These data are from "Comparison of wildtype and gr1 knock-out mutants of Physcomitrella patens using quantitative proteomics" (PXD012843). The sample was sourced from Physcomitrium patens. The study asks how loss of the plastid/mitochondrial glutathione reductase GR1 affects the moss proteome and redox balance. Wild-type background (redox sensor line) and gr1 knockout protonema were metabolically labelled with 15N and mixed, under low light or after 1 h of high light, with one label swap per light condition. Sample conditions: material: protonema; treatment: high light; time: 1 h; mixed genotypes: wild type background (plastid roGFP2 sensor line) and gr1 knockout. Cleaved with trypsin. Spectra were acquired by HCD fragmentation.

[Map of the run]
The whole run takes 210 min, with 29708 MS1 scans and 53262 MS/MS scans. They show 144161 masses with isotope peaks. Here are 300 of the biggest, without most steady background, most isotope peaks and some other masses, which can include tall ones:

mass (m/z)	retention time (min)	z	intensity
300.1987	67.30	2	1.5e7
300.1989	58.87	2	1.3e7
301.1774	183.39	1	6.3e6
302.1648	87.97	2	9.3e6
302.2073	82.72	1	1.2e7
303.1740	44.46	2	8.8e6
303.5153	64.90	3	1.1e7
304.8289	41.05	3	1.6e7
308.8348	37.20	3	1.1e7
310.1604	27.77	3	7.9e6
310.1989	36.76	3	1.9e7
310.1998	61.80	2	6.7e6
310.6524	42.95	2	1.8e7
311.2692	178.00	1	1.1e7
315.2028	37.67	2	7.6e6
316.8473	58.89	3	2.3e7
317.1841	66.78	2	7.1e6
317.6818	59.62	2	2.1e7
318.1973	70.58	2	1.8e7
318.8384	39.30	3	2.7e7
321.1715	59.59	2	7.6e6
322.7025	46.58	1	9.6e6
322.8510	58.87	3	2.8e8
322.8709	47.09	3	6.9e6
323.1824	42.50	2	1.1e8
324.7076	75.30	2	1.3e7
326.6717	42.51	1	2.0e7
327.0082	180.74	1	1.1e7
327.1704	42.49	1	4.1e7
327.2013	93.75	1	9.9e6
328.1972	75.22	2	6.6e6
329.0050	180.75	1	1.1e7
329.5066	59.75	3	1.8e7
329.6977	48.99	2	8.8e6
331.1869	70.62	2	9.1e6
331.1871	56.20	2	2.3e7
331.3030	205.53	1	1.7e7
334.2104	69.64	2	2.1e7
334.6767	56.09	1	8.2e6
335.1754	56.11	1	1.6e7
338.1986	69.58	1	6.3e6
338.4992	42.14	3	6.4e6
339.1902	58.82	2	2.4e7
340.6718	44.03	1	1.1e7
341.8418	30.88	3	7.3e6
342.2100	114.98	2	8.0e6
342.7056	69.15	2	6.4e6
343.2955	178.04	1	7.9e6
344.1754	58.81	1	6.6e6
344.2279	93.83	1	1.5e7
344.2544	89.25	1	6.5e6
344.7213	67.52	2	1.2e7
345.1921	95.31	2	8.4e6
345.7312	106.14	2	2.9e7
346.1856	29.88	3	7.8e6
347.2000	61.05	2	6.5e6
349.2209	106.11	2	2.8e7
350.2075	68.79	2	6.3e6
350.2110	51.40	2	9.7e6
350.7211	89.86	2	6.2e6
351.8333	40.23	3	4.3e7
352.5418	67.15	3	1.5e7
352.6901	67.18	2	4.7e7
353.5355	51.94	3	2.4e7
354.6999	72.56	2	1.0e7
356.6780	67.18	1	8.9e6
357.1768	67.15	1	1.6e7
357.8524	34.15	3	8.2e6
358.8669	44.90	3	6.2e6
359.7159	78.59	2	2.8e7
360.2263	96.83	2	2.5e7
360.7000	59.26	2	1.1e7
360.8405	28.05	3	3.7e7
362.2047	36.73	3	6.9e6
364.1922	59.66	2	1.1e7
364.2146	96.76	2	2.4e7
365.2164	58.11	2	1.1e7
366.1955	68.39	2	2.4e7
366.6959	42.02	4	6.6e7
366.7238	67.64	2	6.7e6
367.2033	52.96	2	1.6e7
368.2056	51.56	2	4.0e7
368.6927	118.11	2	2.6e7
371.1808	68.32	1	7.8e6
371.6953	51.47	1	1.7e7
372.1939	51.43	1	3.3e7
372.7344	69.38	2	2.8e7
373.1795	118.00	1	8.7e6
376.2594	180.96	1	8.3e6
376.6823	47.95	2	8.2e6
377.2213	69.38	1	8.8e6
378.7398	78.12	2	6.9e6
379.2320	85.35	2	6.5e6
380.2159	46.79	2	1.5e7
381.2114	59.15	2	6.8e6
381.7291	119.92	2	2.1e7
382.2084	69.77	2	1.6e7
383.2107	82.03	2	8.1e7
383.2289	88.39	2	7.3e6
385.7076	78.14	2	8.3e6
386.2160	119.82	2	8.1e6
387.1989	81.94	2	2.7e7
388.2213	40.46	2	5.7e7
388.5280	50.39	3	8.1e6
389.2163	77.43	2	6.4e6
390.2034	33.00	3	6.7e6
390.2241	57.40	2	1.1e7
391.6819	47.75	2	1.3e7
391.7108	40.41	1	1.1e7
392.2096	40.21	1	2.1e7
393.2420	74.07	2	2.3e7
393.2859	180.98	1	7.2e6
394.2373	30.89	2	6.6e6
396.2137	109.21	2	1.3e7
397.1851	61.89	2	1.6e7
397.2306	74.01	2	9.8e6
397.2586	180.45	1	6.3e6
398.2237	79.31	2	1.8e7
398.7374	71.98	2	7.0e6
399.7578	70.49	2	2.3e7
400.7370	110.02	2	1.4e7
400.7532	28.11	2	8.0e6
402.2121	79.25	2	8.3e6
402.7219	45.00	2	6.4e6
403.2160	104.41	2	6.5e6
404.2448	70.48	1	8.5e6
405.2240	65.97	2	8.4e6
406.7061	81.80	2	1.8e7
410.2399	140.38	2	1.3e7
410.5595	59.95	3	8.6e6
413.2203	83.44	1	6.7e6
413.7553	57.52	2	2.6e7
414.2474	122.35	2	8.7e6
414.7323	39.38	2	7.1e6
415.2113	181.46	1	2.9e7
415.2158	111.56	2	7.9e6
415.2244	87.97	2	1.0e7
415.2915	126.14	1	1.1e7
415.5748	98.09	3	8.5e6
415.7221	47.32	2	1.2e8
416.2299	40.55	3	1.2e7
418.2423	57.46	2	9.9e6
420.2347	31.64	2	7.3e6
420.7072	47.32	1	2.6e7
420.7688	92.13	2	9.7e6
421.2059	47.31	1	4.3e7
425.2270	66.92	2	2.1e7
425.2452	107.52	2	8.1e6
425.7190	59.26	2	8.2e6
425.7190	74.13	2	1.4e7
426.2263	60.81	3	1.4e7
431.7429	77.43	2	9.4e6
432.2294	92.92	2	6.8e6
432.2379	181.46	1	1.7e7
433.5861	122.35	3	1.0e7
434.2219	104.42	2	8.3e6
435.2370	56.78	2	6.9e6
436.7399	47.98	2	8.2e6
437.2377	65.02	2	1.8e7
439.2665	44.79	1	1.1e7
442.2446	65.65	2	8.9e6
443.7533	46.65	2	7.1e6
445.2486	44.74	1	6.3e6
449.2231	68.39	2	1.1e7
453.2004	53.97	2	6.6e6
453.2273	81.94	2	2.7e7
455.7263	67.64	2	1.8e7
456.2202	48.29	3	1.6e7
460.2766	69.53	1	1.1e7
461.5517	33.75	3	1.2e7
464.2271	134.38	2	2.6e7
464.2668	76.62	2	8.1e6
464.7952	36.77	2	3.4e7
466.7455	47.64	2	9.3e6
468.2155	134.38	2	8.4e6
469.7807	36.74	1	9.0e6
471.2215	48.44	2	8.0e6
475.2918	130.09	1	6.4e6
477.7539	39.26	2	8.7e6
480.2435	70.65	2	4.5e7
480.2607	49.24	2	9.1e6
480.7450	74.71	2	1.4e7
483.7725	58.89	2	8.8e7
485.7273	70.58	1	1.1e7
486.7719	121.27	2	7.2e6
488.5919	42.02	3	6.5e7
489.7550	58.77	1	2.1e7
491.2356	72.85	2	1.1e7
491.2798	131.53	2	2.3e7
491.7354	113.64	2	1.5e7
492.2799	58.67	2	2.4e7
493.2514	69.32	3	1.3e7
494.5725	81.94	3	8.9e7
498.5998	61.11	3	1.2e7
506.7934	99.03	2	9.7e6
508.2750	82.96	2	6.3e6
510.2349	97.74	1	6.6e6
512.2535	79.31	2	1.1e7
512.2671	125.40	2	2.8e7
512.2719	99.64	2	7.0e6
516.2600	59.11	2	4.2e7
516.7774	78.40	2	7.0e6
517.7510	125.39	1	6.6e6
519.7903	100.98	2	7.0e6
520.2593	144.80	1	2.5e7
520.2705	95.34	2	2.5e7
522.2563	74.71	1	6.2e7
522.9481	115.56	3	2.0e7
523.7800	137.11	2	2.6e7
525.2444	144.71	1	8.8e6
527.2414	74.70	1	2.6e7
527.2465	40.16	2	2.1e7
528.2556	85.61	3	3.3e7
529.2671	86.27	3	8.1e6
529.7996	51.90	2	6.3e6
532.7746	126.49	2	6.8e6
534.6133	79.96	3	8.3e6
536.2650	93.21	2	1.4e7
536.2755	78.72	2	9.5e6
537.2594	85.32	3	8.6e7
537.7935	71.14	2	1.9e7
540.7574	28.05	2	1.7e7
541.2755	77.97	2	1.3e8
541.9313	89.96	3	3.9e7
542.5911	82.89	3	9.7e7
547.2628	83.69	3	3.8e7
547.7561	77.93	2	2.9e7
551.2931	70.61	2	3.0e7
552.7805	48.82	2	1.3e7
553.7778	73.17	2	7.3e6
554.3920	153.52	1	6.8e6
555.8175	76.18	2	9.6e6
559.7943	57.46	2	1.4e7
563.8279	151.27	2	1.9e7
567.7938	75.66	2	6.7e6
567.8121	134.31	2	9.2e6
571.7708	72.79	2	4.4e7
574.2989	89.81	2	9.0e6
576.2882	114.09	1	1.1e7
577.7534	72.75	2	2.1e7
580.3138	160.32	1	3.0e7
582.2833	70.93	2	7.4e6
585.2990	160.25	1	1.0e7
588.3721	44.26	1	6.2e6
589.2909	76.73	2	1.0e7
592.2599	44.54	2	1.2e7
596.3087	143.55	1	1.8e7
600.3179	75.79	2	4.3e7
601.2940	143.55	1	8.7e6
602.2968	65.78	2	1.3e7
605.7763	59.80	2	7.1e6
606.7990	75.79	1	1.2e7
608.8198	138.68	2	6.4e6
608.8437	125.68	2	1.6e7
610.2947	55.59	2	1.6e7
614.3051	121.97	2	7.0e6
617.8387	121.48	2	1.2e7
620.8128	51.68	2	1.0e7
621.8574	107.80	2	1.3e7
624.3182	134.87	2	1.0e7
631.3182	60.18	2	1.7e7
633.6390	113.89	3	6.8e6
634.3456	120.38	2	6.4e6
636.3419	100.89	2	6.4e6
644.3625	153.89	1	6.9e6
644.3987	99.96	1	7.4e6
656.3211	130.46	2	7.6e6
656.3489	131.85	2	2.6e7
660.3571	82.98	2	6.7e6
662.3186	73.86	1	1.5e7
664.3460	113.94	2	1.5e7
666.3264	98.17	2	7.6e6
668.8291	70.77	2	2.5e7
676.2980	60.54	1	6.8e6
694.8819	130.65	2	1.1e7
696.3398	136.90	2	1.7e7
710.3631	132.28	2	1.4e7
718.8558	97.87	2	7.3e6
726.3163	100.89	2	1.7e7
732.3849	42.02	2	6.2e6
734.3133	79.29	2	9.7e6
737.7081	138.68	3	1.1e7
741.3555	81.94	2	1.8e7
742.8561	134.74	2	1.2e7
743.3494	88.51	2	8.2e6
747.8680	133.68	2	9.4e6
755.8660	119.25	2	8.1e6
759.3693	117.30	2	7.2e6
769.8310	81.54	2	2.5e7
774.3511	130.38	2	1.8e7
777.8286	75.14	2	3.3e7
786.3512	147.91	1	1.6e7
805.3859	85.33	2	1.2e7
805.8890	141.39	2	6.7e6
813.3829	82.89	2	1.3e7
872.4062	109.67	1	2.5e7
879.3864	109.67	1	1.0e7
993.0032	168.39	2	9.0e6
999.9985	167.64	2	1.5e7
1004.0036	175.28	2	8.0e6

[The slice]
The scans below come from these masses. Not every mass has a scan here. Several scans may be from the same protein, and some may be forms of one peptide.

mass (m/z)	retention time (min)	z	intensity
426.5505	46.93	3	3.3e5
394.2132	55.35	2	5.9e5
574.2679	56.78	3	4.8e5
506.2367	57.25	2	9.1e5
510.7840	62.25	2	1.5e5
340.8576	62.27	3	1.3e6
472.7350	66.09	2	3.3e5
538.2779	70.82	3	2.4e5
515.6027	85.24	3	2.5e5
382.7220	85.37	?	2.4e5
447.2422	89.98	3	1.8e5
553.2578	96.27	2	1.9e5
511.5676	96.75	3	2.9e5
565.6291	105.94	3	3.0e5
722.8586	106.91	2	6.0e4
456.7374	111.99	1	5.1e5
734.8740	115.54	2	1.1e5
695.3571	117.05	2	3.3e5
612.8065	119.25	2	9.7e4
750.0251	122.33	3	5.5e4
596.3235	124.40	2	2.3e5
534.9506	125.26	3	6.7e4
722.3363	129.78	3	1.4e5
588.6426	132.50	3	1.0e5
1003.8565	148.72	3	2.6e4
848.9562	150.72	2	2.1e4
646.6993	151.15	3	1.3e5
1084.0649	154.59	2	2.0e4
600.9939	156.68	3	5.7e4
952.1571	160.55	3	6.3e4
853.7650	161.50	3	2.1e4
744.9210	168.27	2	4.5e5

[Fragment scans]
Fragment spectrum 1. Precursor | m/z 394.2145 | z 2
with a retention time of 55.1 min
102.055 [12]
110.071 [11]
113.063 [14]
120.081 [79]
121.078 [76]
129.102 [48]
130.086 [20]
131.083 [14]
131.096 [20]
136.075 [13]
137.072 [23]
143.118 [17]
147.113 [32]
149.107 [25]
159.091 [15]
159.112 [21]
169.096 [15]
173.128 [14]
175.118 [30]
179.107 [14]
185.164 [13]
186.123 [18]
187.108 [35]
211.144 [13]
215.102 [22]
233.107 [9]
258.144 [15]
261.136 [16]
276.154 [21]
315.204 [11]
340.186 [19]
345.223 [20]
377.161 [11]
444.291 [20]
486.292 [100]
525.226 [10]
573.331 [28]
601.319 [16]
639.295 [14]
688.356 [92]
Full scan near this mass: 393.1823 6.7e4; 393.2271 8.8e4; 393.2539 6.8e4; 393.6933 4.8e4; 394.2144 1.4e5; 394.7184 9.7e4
Annotated peaks:
y1: 147.113
y2: 276.154
y4: 486.292
y5: 601.319
y6: 688.356
b2: 187.108
y1-H2O: 129.102
y1-NH3: 130.086
y2-H2O: 258.144
b2-H2O: 169.096
a2: 159.112
int PLE: 340.186
imm. E: 102.055
Likeliest peptide: VSDPLEK, almost certain
From: Aldehyde dehydrogenase domain-containing protein (LOC112282775, A0A2K1KKP5)

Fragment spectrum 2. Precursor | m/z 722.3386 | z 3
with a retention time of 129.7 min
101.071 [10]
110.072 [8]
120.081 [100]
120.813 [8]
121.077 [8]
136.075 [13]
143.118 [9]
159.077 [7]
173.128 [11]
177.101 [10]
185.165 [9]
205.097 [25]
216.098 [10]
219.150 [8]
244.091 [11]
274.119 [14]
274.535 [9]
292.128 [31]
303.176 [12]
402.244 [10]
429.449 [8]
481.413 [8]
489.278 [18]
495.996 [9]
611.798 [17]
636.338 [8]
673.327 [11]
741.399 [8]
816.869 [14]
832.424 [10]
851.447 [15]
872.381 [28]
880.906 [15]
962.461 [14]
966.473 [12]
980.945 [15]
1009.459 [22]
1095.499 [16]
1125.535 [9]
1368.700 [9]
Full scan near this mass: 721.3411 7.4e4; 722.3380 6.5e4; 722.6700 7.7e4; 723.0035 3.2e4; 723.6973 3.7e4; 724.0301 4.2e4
Annotated peaks:
y3: 303.176
y4: 402.244
y5: 489.278
y6: 636.338
y8: 851.447
y9: 966.473
y10: 1095.499
y12 2+: 673.327
y15 2+: 816.869
y16 2+: 880.906
y18 2+: 980.945
y19 2+: 1009.459
b2: 205.097
b3: 292.128
y16-NH3 2+: 872.381
b3-H2O: 274.119
a2: 177.101
int QS: 216.098
int QD: 244.091
imm. Q: 101.071
imm. H: 110.072
imm. F: 120.081
Likeliest peptide: FGSLQDGDHLEDQSFSVAGR, almost certain
From: a variant or close relative of Lysine--tRNA ligase (LOC112281641, A0A2K1KMK5)

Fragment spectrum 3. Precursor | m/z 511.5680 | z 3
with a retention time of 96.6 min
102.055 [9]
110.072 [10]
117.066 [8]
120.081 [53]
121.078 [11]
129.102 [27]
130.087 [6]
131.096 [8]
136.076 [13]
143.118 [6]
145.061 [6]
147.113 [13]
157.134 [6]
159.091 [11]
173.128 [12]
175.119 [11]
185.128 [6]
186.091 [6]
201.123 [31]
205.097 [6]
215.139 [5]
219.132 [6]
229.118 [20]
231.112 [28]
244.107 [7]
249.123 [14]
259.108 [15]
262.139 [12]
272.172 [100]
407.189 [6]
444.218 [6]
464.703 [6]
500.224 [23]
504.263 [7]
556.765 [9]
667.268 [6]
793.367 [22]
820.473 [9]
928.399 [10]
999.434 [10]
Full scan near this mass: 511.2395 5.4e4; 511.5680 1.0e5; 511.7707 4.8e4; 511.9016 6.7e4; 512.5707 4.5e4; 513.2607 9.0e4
Annotated peaks:
y1: 147.113
y2: 262.139
y4: 504.263
y7 2+: 407.189
y8: 928.399
y8 2+: 464.703
y9: 999.434
y9 2+: 500.224
y10 2+: 556.765
y1-H2O: 129.102
y1-NH3: 130.087
b2-H2O: 259.108
a1: 102.055
a2: 249.123
imm. H: 110.072
imm. F: 120.081
Likeliest peptide: EFGSLADGDHLEDK, almost certain
From: Lysine--tRNA ligase (LOC112281641, A0A2K1KMK5)

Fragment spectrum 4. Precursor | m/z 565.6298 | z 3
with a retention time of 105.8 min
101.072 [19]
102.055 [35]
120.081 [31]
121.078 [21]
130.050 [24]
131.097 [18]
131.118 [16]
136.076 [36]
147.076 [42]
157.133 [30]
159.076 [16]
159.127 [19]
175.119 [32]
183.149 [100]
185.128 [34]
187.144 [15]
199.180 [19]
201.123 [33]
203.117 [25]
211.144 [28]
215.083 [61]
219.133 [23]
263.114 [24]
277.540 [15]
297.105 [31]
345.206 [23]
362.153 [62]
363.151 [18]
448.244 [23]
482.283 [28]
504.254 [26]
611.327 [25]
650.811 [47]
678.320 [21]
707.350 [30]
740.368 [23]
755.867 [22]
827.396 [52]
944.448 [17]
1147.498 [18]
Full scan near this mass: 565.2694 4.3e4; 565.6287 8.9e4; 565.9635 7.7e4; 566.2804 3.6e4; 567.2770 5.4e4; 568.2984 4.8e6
Annotated peaks:
y1: 175.119
y4: 482.283
y5: 611.327
y6: 740.368
y7: 827.396
y12 2+: 650.811
y13 2+: 707.350
y14 2+: 755.867
y14 3+: 504.254
b2: 185.128
a2: 157.133
imm. E: 102.055
Likeliest peptide: LAPLSEGSISEEGHLR, almost certain
From: Rieske domain-containing protein (LOC112278671, A0A2K1L0G0)

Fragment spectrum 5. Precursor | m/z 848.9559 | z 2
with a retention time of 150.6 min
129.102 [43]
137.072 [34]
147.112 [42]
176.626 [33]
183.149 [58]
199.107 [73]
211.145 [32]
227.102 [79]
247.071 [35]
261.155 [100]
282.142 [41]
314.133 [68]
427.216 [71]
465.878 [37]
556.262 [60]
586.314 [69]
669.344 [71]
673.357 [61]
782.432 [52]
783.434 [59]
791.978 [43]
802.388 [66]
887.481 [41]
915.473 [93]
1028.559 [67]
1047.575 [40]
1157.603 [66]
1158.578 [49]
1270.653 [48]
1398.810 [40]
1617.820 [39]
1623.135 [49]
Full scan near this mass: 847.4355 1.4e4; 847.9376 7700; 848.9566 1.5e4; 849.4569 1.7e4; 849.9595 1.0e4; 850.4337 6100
Annotated peaks:
y1: 147.112
y2: 261.155
y5: 586.314
y6: 673.357
y7: 802.388
y8: 915.473
y9: 1028.559
y10: 1157.603
b2: 211.145
b4: 427.216
b6: 669.344
b7: 782.432
y1-H2O: 129.102
a2: 183.149
int PE-CO: 199.107
int PE: 227.102
int PES: 314.133
int PESLE: 556.262
Likeliest peptide: LPESLELLESPEVNK, almost certain
From: Lysine--tRNA ligase (LOC112281641, A0A2K1KMK5)

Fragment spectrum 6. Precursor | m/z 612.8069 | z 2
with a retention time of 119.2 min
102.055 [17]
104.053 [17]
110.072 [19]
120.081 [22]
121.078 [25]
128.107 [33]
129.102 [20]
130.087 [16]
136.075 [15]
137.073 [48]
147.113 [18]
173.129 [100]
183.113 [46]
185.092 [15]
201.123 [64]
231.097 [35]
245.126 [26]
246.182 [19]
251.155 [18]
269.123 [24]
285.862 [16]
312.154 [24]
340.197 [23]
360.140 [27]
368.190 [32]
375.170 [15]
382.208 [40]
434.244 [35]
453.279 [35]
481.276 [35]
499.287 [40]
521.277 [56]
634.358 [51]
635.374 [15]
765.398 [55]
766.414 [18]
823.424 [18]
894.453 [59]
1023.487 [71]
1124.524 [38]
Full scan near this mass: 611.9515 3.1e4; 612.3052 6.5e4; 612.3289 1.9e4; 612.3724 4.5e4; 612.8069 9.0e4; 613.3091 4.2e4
Annotated peaks:
y1: 147.113
y2: 246.182
y4: 434.244
y5: 521.277
y6: 634.358
y7: 765.398
y8: 894.453
y9: 1023.487
y10: 1124.524
b2: 201.123
y1-H2O: 129.102
y1-NH3: 130.087
b2-H2O: 183.113
b3-H2O: 312.154
a2: 173.129
int TE: 231.097
int TEE: 360.140
int SGMV: 375.170
imm. E: 102.055
imm. M: 104.053
Likeliest peptide: VTEEMLSGMVK as its M+1 isotope, almost certain
From: Lysine--tRNA ligase (LOC112281641, A0A2K1KMK5)

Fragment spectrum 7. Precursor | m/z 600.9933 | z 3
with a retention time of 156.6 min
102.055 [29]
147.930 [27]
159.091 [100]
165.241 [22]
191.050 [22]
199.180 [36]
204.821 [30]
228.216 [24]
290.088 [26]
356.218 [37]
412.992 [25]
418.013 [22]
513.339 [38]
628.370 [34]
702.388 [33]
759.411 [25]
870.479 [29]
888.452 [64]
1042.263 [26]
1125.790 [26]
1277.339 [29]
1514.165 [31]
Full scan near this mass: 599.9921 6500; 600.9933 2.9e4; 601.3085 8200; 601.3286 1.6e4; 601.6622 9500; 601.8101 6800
Annotated peaks:
y5: 513.339
y6: 628.370
b6: 702.388
b7: 759.411
b8: 888.452
imm. E: 102.055
imm. W: 159.091
Likeliest peptide: RGLFIDGEWVDPVLGK, highly likely
From: Aldehyde dehydrogenase domain-containing protein (LOC112282775, A0A2K1KKP5)

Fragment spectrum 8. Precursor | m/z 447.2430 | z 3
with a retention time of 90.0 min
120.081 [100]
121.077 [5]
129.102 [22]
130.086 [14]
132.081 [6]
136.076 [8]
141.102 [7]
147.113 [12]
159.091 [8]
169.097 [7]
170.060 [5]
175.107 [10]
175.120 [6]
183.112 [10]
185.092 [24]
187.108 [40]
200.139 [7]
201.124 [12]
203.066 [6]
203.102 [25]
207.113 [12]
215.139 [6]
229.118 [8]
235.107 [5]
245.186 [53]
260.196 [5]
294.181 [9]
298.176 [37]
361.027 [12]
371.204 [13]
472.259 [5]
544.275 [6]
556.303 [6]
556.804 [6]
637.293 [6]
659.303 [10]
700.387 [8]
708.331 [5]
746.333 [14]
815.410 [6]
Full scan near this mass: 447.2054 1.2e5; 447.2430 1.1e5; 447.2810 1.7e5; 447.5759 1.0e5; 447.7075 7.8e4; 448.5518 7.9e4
Annotated peaks:
y1: 147.113
y2: 260.196
y6: 700.387
y7: 815.410
y8 2+: 472.259
y10 2+: 556.303
y10 3+: 371.204
b2: 229.118
y1-H2O: 129.102
y1-NH3: 130.086
a2: 201.124
a3: 298.176
y10 2+ isotope: 556.804
Likeliest peptide: IDPAKDPEDVIK, almost certain
From: Glucose-6-phosphate 1-dehydrogenase (LOC112273381, A9TA54)

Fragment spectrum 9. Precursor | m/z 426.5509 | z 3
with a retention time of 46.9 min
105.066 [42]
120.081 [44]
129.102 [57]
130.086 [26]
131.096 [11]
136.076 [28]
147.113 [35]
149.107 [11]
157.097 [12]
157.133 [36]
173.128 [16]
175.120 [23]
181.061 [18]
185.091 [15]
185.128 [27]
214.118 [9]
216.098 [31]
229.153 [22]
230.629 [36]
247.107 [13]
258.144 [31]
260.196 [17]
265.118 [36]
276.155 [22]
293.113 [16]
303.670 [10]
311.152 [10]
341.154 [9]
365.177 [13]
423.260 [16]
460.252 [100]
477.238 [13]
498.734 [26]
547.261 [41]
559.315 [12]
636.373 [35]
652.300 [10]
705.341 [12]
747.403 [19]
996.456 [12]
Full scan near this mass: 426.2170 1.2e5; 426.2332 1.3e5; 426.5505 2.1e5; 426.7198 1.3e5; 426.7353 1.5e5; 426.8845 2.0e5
Annotated peaks:
y1: 147.113
y2: 276.155
y6: 705.341
y9: 996.456
y9 2+: 498.734
y10 2+: 547.261
y10 3+: 365.177
b2: 185.128
y1-H2O: 129.102
y1-NH3: 130.086
y2-H2O: 258.144
a2: 157.133
imm. F: 120.081
Likeliest peptide: IAPSGFKGEDEK, highly likely
From: Rieske domain-containing protein (LOC112278671, A0A2K1L0G0)

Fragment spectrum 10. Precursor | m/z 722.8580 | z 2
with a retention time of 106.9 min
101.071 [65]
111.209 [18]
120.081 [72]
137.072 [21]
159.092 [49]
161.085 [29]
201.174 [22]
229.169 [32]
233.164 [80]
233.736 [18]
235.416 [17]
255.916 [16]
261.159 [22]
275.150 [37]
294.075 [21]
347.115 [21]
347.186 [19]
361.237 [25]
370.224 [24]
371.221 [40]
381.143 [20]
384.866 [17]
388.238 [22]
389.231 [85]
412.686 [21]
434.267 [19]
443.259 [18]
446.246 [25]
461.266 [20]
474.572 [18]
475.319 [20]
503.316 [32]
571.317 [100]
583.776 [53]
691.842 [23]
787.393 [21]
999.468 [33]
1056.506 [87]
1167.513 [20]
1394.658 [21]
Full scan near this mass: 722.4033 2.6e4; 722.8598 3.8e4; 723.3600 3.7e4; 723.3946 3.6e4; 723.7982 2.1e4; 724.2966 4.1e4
Annotated peaks:
y5: 571.317
y7: 787.393
y9: 999.468
y10: 1056.506
b2: 261.159
b4: 446.246
y11-NH3: 1167.513
y11-H2O 2+: 583.776
a2: 233.164
imm. Q: 101.071
imm. F: 120.081
Likeliest peptide: FLQGPDTDPEAVR, highly likely
From: LOV/LOV protein 1 (LLP1, E3WH14)

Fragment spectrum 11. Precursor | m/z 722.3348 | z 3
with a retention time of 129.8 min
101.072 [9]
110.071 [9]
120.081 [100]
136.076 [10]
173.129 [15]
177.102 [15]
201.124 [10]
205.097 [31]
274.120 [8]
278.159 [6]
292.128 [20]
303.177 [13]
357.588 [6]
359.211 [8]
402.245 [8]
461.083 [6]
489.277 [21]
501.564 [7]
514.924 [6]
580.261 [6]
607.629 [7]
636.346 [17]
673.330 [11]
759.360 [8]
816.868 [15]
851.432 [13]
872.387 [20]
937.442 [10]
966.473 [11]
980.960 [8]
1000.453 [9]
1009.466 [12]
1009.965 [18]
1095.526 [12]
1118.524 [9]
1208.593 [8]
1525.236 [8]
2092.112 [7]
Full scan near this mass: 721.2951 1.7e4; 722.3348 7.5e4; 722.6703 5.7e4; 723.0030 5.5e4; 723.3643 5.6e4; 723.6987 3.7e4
Same precursor as scan 2 and at about the same time. The peaks in common include that scan's y5, y6, y8, y9, y12 2+, y15 2+, y18 2+ and y19 2+.
Annotated peaks:
y3: 303.177
y4: 402.245
y5: 489.277
y6: 636.346
y8: 851.432
y9: 966.473
y10: 1095.526
y11: 1208.593
y12 2+: 673.330
y14 2+: 759.360
y15 2+: 816.868
y17 2+: 937.442
y18 2+: 980.960
y19 2+: 1009.466
b2: 205.097
b3: 292.128
y16-NH3 2+: 872.387
y19-H2O 2+: 1000.453
b3-H2O: 274.120
a2: 177.102
int SL-CO: 173.129
int SL: 201.124
imm. Q: 101.072
imm. H: 110.071
imm. F: 120.081
y19 2+ isotope: 1009.965
Likeliest peptide: FGSLQDGDHLEDQSFSVAGR, almost certain
From: a variant or close relative of Lysine--tRNA ligase (LOC112281641, A0A2K1KMK5)

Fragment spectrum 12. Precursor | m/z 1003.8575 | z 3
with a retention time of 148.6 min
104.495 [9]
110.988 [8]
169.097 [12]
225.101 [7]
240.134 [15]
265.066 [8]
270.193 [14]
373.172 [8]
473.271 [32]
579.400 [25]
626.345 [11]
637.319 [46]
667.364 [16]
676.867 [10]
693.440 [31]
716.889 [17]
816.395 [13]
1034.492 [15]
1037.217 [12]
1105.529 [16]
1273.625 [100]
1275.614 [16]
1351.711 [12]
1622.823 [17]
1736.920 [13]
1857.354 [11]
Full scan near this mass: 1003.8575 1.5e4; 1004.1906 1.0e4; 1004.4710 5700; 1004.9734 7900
Annotated peaks:
y10: 1034.492
y11: 1105.529
y13: 1273.625
y13 2+: 637.319
b2: 270.193
b5: 579.400
b6: 693.440
b12: 1351.711
b15: 1622.823
b12-H2O 2+: 667.364
b13-H2O 2+: 716.889
int PA: 169.097
int PAA: 240.134
int TVGD: 373.172
Likeliest peptide: RIPIVNPTTEETVGDIPAATSEDVDAAVK as its M+1 isotope, highly likely
From: Aldehyde dehydrogenase domain-containing protein (LOC112282775, A0A2K1KKP5)

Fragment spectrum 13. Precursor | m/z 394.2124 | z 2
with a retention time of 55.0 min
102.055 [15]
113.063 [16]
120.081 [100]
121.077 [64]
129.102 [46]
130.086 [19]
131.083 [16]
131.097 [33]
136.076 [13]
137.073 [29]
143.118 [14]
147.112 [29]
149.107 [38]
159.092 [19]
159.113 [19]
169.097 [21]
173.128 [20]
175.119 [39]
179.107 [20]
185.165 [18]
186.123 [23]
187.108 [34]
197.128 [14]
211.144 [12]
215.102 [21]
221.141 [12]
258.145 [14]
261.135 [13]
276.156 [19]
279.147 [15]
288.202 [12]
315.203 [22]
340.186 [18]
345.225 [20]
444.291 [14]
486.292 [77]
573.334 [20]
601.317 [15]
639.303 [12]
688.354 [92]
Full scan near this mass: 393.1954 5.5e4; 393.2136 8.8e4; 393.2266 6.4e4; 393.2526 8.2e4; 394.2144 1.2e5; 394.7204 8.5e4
The same precursor as scan 1 and at about the same time. Recurring here: scan 1's b2, y1, y2, y4, y5 and y6.
Annotated peaks:
y1: 147.112
y2: 276.156
y4: 486.292
y5: 601.317
y6: 688.354
b2: 187.108
y1-H2O: 129.102
y1-NH3: 130.086
y2-H2O: 258.145
b2-H2O: 169.097
a2: 159.113
int PLE: 340.186
imm. E: 102.055
Likeliest peptide: VSDPLEK, almost certain
From: Aldehyde dehydrogenase domain-containing protein (LOC112282775, A0A2K1KKP5)

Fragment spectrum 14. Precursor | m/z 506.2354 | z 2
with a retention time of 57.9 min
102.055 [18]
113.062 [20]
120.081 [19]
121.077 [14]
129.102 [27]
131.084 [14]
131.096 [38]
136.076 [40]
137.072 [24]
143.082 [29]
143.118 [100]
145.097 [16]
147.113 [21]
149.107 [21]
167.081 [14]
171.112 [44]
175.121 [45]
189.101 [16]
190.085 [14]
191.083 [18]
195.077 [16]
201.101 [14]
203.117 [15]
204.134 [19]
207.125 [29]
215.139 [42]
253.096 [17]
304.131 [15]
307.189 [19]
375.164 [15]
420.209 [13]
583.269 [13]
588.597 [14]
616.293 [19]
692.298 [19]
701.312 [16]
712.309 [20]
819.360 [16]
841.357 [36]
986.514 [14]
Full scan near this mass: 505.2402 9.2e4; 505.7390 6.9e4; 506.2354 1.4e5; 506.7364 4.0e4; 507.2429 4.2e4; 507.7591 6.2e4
Annotated peaks:
y1: 147.113
y2: 204.134
y4: 420.209
y5: 583.269
y6: 712.309
y7: 841.357
b2: 171.112
y1-H2O: 129.102
a2: 143.118
imm. E: 102.055
imm. Y: 136.076
Likeliest peptide: GLEEYSEGK, almost certain
From: Lysine--tRNA ligase (LOC112281641, A0A2K1KMK5)

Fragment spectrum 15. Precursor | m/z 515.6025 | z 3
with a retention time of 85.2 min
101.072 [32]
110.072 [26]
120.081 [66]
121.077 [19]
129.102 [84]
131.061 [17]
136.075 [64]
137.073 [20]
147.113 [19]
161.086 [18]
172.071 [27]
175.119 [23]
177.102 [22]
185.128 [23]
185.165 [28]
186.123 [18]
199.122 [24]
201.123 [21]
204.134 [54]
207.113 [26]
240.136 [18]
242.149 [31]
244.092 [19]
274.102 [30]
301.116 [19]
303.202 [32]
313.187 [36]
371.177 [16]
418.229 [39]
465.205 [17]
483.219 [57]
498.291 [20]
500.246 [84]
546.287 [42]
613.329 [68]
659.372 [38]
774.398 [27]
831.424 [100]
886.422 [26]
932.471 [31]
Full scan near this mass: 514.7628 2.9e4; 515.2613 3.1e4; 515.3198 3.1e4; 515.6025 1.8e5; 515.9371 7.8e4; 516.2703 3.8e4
Annotated peaks:
y1: 147.113
y2: 204.134
y3: 303.202
y4: 418.229
y5: 546.287
y6: 659.372
y7: 774.398
y8: 831.424
y9: 932.471
b5: 500.246
b6: 613.329
b9: 886.422
y1-H2O: 129.102
y2-H2O: 186.123
b3-NH3: 240.136
b3-H2O 2+: 120.081
b5-NH3: 483.219
int LQ: 242.149
int EN: 244.092
int TGD: 274.102
int GEN: 301.116
imm. Q: 101.072
Likeliest peptide: KAGENITGDLQDVGK, almost certain
From: NAD(P)-binding domain-containing protein (LOC112292593, A0A7I4F661)

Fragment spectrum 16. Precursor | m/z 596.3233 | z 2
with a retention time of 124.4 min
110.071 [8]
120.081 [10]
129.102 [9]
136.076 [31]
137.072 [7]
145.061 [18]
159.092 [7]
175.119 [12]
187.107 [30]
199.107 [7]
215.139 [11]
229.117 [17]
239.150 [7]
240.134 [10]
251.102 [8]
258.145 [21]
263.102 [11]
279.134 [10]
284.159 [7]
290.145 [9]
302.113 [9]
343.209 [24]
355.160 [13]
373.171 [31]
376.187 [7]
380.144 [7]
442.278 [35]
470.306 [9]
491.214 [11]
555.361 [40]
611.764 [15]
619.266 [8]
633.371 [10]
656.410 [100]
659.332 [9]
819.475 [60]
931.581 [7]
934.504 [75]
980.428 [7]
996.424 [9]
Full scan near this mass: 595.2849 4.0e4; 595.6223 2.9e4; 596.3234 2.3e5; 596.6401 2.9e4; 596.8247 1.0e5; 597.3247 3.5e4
Annotated peaks:
y2: 187.107
y3: 343.209
y4: 442.278
y5: 555.361
y6: 656.410
y7: 819.475
y8: 934.504
b2: 145.061
b3: 258.145
b4: 373.171
b3-H2O: 240.134
b4-H2O: 355.160
b6-H2O: 619.266
int TI: 215.139
int LD: 229.117
int DYT: 380.144
int TIVR: 470.306
imm. Y: 136.076
Likeliest peptide: SGLDYTIVRPA, almost certain
From: NAD(P)-binding domain-containing protein (LOC112292593, A0A7I4F661)

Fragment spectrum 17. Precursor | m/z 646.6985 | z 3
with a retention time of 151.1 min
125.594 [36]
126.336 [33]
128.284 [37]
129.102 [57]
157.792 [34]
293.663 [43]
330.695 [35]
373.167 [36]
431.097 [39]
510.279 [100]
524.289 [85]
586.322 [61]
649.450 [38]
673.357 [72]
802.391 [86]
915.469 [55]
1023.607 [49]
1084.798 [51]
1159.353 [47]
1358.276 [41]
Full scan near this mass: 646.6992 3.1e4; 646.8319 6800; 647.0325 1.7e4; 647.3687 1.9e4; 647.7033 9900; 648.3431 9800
Against scan 5, this peptide measures about 241.18 Da heavier. Shared peaks include scan 5's y5, y6, y7 and y8. Moved by the same mass: scan 5's b7 to 1023.607 (b9 here).
Annotated peaks:
y5: 586.322
y5 2+: 293.663
y6: 673.357
y7: 802.391
y8: 915.469
b9: 1023.607
y1-H2O: 129.102
Likeliest peptide: IKLPESLELLESPEVNK, highly likely
From: Lysine--tRNA ligase (LOC112281641, A0A2K1KMK5)

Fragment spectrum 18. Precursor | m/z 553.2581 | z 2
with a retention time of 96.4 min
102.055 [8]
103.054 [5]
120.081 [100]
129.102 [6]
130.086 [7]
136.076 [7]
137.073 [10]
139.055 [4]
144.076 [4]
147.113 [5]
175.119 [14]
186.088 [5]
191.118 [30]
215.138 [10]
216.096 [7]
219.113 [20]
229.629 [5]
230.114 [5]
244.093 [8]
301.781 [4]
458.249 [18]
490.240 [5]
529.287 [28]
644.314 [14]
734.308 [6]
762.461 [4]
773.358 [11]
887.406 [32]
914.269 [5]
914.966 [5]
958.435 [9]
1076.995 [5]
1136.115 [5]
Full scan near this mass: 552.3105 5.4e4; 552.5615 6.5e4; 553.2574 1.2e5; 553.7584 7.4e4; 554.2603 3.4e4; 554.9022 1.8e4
Annotated peaks:
y1: 175.119
y3: 458.249
y4: 529.287
y5: 644.314
y6: 773.358
y7: 887.406
y8: 958.435
b2: 219.113
a2: 191.118
int AN: 186.088
int NE-CO: 216.096
int NE: 244.093
imm. E: 102.055
imm. F: 120.081
Likeliest peptide: FANEDAPWR, almost certain
From: Uncharacterized protein (PHYPA_003492, A0A2K1L3T6)

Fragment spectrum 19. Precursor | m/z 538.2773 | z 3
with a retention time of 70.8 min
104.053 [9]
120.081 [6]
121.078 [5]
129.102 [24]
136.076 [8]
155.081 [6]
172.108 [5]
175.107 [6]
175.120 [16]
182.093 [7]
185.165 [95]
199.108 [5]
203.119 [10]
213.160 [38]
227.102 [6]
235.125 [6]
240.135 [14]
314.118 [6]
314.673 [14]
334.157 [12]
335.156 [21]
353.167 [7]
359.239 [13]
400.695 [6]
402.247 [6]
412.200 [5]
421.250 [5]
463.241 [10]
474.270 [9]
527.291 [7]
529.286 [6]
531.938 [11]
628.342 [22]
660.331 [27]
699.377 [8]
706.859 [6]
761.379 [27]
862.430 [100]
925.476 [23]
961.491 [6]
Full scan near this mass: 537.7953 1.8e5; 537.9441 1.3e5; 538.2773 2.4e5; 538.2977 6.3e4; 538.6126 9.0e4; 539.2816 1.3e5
Annotated peaks:
y1: 175.120
y3: 402.247
y5: 628.342
y5 2+: 314.673
y6: 699.377
y8: 925.476
y8 2+: 463.241
y9 2+: 527.291
y12 2+: 706.859
b2-H2O: 182.093
b3-NH3: 314.118
b4-H2O: 412.200
a2: 172.108
parent-H2O 3+: 531.938
imm. M: 104.053
Likeliest peptide: QAMVEKPEAPEVQR as its M+1 isotope, almost certain
From: Rieske domain-containing protein (LOC112278671, A0A2K1L0G0)

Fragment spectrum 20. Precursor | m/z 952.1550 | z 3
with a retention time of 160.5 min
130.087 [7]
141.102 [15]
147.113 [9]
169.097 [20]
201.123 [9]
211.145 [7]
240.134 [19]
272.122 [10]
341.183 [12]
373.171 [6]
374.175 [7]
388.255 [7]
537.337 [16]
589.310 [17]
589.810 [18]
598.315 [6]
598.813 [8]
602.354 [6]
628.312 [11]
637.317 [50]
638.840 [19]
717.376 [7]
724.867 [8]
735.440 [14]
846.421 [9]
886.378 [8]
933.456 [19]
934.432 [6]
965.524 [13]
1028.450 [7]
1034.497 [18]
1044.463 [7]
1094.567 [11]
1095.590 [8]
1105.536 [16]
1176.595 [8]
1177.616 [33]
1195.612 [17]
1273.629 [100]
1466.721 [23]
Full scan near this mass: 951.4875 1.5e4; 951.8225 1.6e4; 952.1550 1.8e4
Annotated peaks:
y1: 147.113
y4: 388.255
y6: 602.354
y7: 717.376
y8: 846.421
y9: 933.456
y10: 1034.497
y11: 1105.536
y12: 1176.595
y13: 1273.629
y13 2+: 637.317
b2: 211.145
b5: 537.337
b7: 735.440
b9: 965.524
b10: 1094.567
b11: 1195.612
b14: 1466.721
y1-NH3: 130.087
y13-H2O 2+: 628.312
b11-H2O: 1177.616
int PA-CO: 141.102
int PA: 169.097
int TV: 201.123
int PAA: 240.134
int VGD: 272.122
int PAAT: 341.183
int TVGD: 373.171
Likeliest peptide: IPIVNPTTEETVGDIPAATSEDVDAAVK as its M+2 isotope, almost certain
From: Aldehyde dehydrogenase domain-containing protein (LOC112282775, A0A2K1KKP5)

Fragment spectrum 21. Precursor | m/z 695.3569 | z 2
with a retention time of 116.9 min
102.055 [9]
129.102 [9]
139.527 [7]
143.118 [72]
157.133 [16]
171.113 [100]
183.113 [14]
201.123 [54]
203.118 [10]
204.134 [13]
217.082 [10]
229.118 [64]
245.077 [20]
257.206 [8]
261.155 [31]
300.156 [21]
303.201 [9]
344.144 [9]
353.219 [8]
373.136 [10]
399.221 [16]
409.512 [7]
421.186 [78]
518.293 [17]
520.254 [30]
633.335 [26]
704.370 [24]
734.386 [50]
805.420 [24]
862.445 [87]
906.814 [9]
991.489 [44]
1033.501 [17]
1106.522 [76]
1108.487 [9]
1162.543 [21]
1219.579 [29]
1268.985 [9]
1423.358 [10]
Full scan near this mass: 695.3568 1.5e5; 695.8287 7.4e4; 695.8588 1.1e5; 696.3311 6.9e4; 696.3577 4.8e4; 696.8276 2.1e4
Annotated peaks:
y2: 204.134
y3: 261.155
y4: 421.186
y5: 520.254
y6: 633.335
y7: 734.386
y8: 805.420
y9: 862.445
y10: 991.489
y11: 1106.522
b2: 171.113
b4: 399.221
y1-H2O: 129.102
a2: 143.118
int DE-CO: 217.082
int DE: 245.077
int ALD: 300.156
int DEGA: 373.136
imm. E: 102.055
Likeliest peptide: VALDEGATLVC[Carbamidomethyl]GGK, almost certain
From: Aldehyde dehydrogenase domain-containing protein (LOC112282775, A0A2K1KKP5)
Likely interfering peptide: VEEDDVWSQVGK/2 at m/z 695.83, with b2 229.118, y3 303.201, y5 518.293, y6 704.370, y10 1162.543

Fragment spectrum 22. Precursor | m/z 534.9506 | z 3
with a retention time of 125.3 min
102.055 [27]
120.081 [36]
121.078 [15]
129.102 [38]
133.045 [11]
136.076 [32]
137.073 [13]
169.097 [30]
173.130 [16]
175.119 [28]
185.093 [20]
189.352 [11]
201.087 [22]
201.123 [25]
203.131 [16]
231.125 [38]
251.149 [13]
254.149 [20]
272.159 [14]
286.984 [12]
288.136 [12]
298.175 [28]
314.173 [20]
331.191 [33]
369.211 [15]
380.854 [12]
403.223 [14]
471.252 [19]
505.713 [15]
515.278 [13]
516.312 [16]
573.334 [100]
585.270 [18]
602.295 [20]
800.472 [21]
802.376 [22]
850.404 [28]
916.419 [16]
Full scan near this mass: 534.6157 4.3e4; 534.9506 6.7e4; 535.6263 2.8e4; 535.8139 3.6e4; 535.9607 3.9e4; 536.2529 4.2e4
Annotated peaks:
y1: 175.119
y4: 516.312
y5: 573.334
b4: 471.252
b5: 602.295
b7: 802.376
b8: 916.419
b5-NH3: 585.270
imm. E: 102.055
Likeliest peptide: KVENMAENLGEVLR as its M+1 isotope, almost certain
From: a variant or close relative of Transmembrane 9 superfamily member (LOC112276648, A0A2K1IFX9)

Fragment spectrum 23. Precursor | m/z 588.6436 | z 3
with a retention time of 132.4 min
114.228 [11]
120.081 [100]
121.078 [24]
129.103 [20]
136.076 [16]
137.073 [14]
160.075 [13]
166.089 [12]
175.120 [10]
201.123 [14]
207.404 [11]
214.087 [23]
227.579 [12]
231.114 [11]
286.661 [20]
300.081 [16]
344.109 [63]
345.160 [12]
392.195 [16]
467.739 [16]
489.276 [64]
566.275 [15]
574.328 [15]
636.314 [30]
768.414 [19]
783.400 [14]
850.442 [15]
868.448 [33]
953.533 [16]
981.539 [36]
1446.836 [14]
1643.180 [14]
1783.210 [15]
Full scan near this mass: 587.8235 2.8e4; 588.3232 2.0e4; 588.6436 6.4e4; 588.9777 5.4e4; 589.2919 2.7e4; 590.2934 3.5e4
Annotated peaks:
y1: 175.120
y5: 489.276
y6: 636.314
y7 2+: 392.195
y14 2+: 768.414
b8: 868.448
b9: 981.539
b8-H2O: 850.442
a2: 201.123
imm. F: 120.081
Likeliest peptide: VELRPADSLFM[Oxidation]GGISR, highly likely
From: NAD(P)-binding domain-containing protein (LOC112292593, A0A7I4F661)

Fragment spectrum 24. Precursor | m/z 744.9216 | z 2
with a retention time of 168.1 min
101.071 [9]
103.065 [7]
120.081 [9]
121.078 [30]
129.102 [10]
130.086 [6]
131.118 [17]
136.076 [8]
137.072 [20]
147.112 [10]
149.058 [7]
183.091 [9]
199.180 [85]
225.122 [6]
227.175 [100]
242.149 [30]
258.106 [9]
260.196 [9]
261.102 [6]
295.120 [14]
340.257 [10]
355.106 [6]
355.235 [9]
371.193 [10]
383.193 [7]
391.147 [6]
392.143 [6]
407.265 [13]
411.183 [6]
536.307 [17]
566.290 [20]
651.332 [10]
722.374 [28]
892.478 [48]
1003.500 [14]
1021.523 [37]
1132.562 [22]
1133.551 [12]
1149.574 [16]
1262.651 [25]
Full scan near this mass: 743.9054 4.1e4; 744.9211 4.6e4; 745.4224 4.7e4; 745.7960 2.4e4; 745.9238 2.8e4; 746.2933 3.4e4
Annotated peaks:
y1: 147.112
y2: 260.196
y3: 407.265
y4: 536.307
y5: 651.332
y6: 722.374
y8: 892.478
y9: 1021.523
y10: 1149.574
y11: 1262.651
b2: 227.175
b3: 340.257
y1-H2O: 129.102
y1-NH3: 130.086
y9-H2O: 1003.500
y10-NH3: 1132.562
y10-H2O 2+: 566.290
a2: 199.180
int LQ: 242.149
int QE: 258.106
int LLQ: 355.235
int LQE: 371.193
int DEF: 392.143
imm. Q: 101.071
imm. F: 120.081
Likeliest peptide: LLLQEGIADEFLK, almost certain
From: Aldehyde dehydrogenase domain-containing protein (LOC112282775, A0A2K1KKP5)

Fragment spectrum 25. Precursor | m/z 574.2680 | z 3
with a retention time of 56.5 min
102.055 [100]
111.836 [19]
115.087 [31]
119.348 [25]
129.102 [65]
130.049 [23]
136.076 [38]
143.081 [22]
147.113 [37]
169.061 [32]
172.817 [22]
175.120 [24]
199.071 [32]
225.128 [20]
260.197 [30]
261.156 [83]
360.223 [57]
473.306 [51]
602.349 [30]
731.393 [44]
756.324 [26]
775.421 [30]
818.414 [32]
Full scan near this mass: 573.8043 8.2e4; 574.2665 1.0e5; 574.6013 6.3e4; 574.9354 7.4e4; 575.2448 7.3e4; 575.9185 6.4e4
Annotated peaks:
y1: 147.113
y3: 261.156
y4: 360.223
y5: 473.306
y6: 602.349
y7: 731.393
y8: 818.414
y1-H2O: 129.102
b2-H2O: 169.061
b7-H2O: 756.324
a1: 102.055
Likeliest peptide: EGESEKNESEELVGGK, highly likely
From: NAD(P)-binding domain-containing protein (LOC112292593, A0A7I4F661)

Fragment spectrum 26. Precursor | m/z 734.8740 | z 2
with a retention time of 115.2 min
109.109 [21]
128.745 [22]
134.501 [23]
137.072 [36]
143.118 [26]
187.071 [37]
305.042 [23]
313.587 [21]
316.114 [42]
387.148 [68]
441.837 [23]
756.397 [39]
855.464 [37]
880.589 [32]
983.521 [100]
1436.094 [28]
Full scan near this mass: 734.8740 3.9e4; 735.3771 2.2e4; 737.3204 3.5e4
Annotated peaks:
y8: 756.397
y9: 855.464
y11: 983.521
b2: 187.071
b3: 316.114
b4: 387.148
Likeliest peptide: ADEAVGAVADAAGVPR, highly likely
From: NAD(P)-binding domain-containing protein (LOC112292593, A0A7I4F661)

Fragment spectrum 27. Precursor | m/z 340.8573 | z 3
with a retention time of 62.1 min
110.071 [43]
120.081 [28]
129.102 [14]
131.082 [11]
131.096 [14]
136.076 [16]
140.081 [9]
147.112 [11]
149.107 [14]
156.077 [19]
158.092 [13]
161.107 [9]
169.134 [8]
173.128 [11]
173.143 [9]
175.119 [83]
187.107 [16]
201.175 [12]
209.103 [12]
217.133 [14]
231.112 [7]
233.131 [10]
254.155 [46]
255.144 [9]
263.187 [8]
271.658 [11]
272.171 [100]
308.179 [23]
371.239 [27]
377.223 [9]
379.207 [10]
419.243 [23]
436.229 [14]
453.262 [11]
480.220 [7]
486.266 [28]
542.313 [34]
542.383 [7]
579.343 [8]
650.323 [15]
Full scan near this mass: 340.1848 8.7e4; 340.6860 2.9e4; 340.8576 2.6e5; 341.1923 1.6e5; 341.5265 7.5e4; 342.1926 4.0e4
Annotated peaks:
y1: 175.119
y2: 272.171
y3: 371.239
y4: 486.266
b4: 379.207
b5: 436.229
b7: 650.323
y1-NH3: 158.092
y2-NH3: 255.144
int HA: 209.103
imm. H: 110.071
Likeliest peptide: GLHAGVDVPR, almost certain
From: Aldehyde dehydrogenase domain-containing protein (LOC112282775, A0A2K1KKP5)

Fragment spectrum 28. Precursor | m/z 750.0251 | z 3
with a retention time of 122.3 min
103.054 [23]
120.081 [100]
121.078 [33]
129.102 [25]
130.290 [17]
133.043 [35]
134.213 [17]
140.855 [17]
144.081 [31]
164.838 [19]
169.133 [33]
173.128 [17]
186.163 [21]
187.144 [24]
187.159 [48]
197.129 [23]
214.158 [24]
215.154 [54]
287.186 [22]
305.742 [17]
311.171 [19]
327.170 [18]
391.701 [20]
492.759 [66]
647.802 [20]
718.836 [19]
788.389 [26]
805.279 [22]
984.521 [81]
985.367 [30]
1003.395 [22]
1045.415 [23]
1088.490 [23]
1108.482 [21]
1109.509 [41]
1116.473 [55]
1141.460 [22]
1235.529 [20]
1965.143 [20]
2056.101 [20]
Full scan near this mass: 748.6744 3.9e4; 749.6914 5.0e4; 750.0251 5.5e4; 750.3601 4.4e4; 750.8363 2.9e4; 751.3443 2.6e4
Annotated peaks:
y7: 788.389
y9 2+: 492.759
b9: 1003.395
b10: 1116.473
y1-H2O: 129.102
a10: 1088.490
int PVN: 311.171
imm. F: 120.081
Likeliest peptide: GRDVEDEDSLFPVNEGVNQK as its M+1 isotope, about even
From: LOV/LOV protein 1 (LLP1, E3WH14), if the peptide is right

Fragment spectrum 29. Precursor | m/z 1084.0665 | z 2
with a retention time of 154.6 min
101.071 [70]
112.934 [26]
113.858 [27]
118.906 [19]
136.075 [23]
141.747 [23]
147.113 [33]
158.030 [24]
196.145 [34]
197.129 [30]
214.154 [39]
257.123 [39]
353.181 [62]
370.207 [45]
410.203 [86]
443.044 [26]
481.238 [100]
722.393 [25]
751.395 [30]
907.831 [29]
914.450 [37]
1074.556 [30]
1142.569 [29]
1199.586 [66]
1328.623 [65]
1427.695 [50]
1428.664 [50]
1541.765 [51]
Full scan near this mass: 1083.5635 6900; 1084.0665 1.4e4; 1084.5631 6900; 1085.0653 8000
Annotated peaks:
y1: 147.113
y6: 751.395
y7: 914.450
y9: 1142.569
y10: 1199.586
y11: 1328.623
y12: 1427.695
b3: 370.207
b3-NH3: 353.181
b4-NH3: 410.203
b5-NH3: 481.238
a1: 101.071
a2: 214.154
parent-H2O 2+: 1074.556
int QGA: 257.123
imm. Y: 136.075
Likeliest peptide: QLQGAQLVEGDIYNYEVVK as its M+1 isotope, highly likely
From: NAD(P)-binding domain-containing protein (LOC112292593, A0A7I4F661)

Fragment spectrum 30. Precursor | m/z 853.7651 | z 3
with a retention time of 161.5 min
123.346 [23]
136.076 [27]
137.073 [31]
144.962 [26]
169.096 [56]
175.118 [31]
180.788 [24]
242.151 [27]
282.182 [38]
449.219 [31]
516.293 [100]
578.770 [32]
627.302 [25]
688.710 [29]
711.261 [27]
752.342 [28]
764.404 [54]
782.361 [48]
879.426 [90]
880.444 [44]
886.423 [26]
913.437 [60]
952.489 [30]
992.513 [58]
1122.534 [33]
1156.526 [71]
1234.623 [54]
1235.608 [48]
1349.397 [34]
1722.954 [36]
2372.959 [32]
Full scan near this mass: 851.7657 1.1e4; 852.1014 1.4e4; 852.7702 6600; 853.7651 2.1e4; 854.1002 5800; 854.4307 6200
Annotated peaks:
y1: 175.118
y4: 516.293
y6: 764.404
y7: 879.426
y8: 992.513
y10: 1234.623
b2: 242.151
b8: 913.437
b10: 1156.526
b10 2+: 578.770
b11 2+: 627.302
b7-H2O: 782.361
int PA: 169.096
int PAI: 282.182
imm. Y: 136.076
Likeliest peptide: IQYHSNGLDQPAIEIDFTPPFR as its M+1 isotope, highly likely
From: Lysine--tRNA ligase (LOC112281641, A0A2K1KMK5)

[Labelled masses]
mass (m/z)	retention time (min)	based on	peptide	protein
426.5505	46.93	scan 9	IAPSGFKGEDEK	Rieske domain-containing protein (A0A2K1L0G0)
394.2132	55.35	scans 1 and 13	VSDPLEK	Aldehyde dehydrogenase domain-containing protein (A0A2K1KKP5)
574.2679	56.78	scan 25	EGESEKNESEELVGGK	NAD(P)-binding domain-containing protein (A0A7I4F661)
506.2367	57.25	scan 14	GLEEYSEGK	Lysine--tRNA ligase (A0A2K1KMK5)
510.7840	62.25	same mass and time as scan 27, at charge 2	GLHAGVDVPR	Aldehyde dehydrogenase domain-containing protein (A0A2K1KKP5)
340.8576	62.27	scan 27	GLHAGVDVPR	Aldehyde dehydrogenase domain-containing protein (A0A2K1KKP5)
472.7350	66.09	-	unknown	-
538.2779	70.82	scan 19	QAMVEKPEAPEVQR as its M+1 isotope	Rieske domain-containing protein (A0A2K1L0G0)
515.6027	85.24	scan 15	KAGENITGDLQDVGK	NAD(P)-binding domain-containing protein (A0A7I4F661)
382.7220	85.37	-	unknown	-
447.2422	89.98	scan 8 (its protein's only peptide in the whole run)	IDPAKDPEDVIK	Glucose-6-phosphate 1-dehydrogenase (A9TA54) (rests on one peptide)
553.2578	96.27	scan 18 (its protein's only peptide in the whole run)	FANEDAPWR	Uncharacterized protein (A0A2K1L3T6) (rests on one peptide)
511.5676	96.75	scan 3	EFGSLADGDHLEDK	Lysine--tRNA ligase (A0A2K1KMK5)
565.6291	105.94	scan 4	LAPLSEGSISEEGHLR	Rieske domain-containing protein (A0A2K1L0G0)
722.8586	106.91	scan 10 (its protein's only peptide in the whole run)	FLQGPDTDPEAVR	LLP1 (rests on one peptide)
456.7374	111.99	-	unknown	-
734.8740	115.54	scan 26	ADEAVGAVADAAGVPR	NAD(P)-binding domain-containing protein (A0A7I4F661)
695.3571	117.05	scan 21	VALDEGATLVC[Carbamidomethyl]GGK	Aldehyde dehydrogenase domain-containing protein (A0A2K1KKP5)
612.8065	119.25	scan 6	VTEEMLSGMVK as its M+1 isotope	Lysine--tRNA ligase (A0A2K1KMK5)
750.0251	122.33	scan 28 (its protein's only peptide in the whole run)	GRDVEDEDSLFPVNEGVNQK as its M+1 isotope (uncertain)	LLP1, if the peptide is right (rests on one peptide)
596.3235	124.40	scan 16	SGLDYTIVRPA	NAD(P)-binding domain-containing protein (A0A7I4F661)
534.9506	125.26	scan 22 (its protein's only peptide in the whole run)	KVENMAENLGEVLR as its M+1 isotope	a variant or close relative of Transmembrane 9 superfamily member (A0A2K1IFX9) (rests on one peptide)
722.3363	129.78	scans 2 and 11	FGSLQDGDHLEDQSFSVAGR	a variant or close relative of Lysine--tRNA ligase (A0A2K1KMK5)
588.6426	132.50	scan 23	VELRPADSLFM[Oxidation]GGISR	NAD(P)-binding domain-containing protein (A0A7I4F661)
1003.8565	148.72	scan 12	RIPIVNPTTEETVGDIPAATSEDVDAAVK as its M+1 isotope	Aldehyde dehydrogenase domain-containing protein (A0A2K1KKP5)
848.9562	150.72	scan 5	LPESLELLESPEVNK	Lysine--tRNA ligase (A0A2K1KMK5)
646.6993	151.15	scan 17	IKLPESLELLESPEVNK	Lysine--tRNA ligase (A0A2K1KMK5)
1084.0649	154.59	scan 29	QLQGAQLVEGDIYNYEVVK as its M+1 isotope	NAD(P)-binding domain-containing protein (A0A7I4F661)
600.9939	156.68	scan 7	RGLFIDGEWVDPVLGK	Aldehyde dehydrogenase domain-containing protein (A0A2K1KKP5)
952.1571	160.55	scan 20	IPIVNPTTEETVGDIPAATSEDVDAAVK as its M+2 isotope	Aldehyde dehydrogenase domain-containing protein (A0A2K1KKP5)
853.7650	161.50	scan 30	IQYHSNGLDQPAIEIDFTPPFR as its M+1 isotope	Lysine--tRNA ligase (A0A2K1KMK5)
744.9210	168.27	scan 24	LLLQEGIADEFLK	Aldehyde dehydrogenase domain-containing protein (A0A2K1KKP5)

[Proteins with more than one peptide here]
- Scans 1, 7, 12, 13, 20, 21, 24 and 27: 7 peptides of Aldehyde dehydrogenase domain-containing protein (LOC112282775, A0A2K1KKP5). These scans cover residues 54-108, 356-368, 379-385 and 407-420 of its 559 residues.
- Scans 2, 3, 5, 6, 11, 14, 17 and 30: 7 peptides of Lysine--tRNA ligase (LOC112281641, A0A2K1KMK5) or of its close relatives.
- Scans 4, 9 and 19: 3 peptides of Rieske domain-containing protein (LOC112278671, A0A2K1L0G0). These scans cover residues 69-82, 141-156 and 286-297 of its 550 residues.
- Scans 15, 16, 23, 25, 26 and 29: 6 peptides of NAD(P)-binding domain-containing protein (LOC112292593, A0A7I4F661). These scans cover residues 150-165, 284-298, 405-420, 500-518, 598-608 and 620-635 of its 676 residues.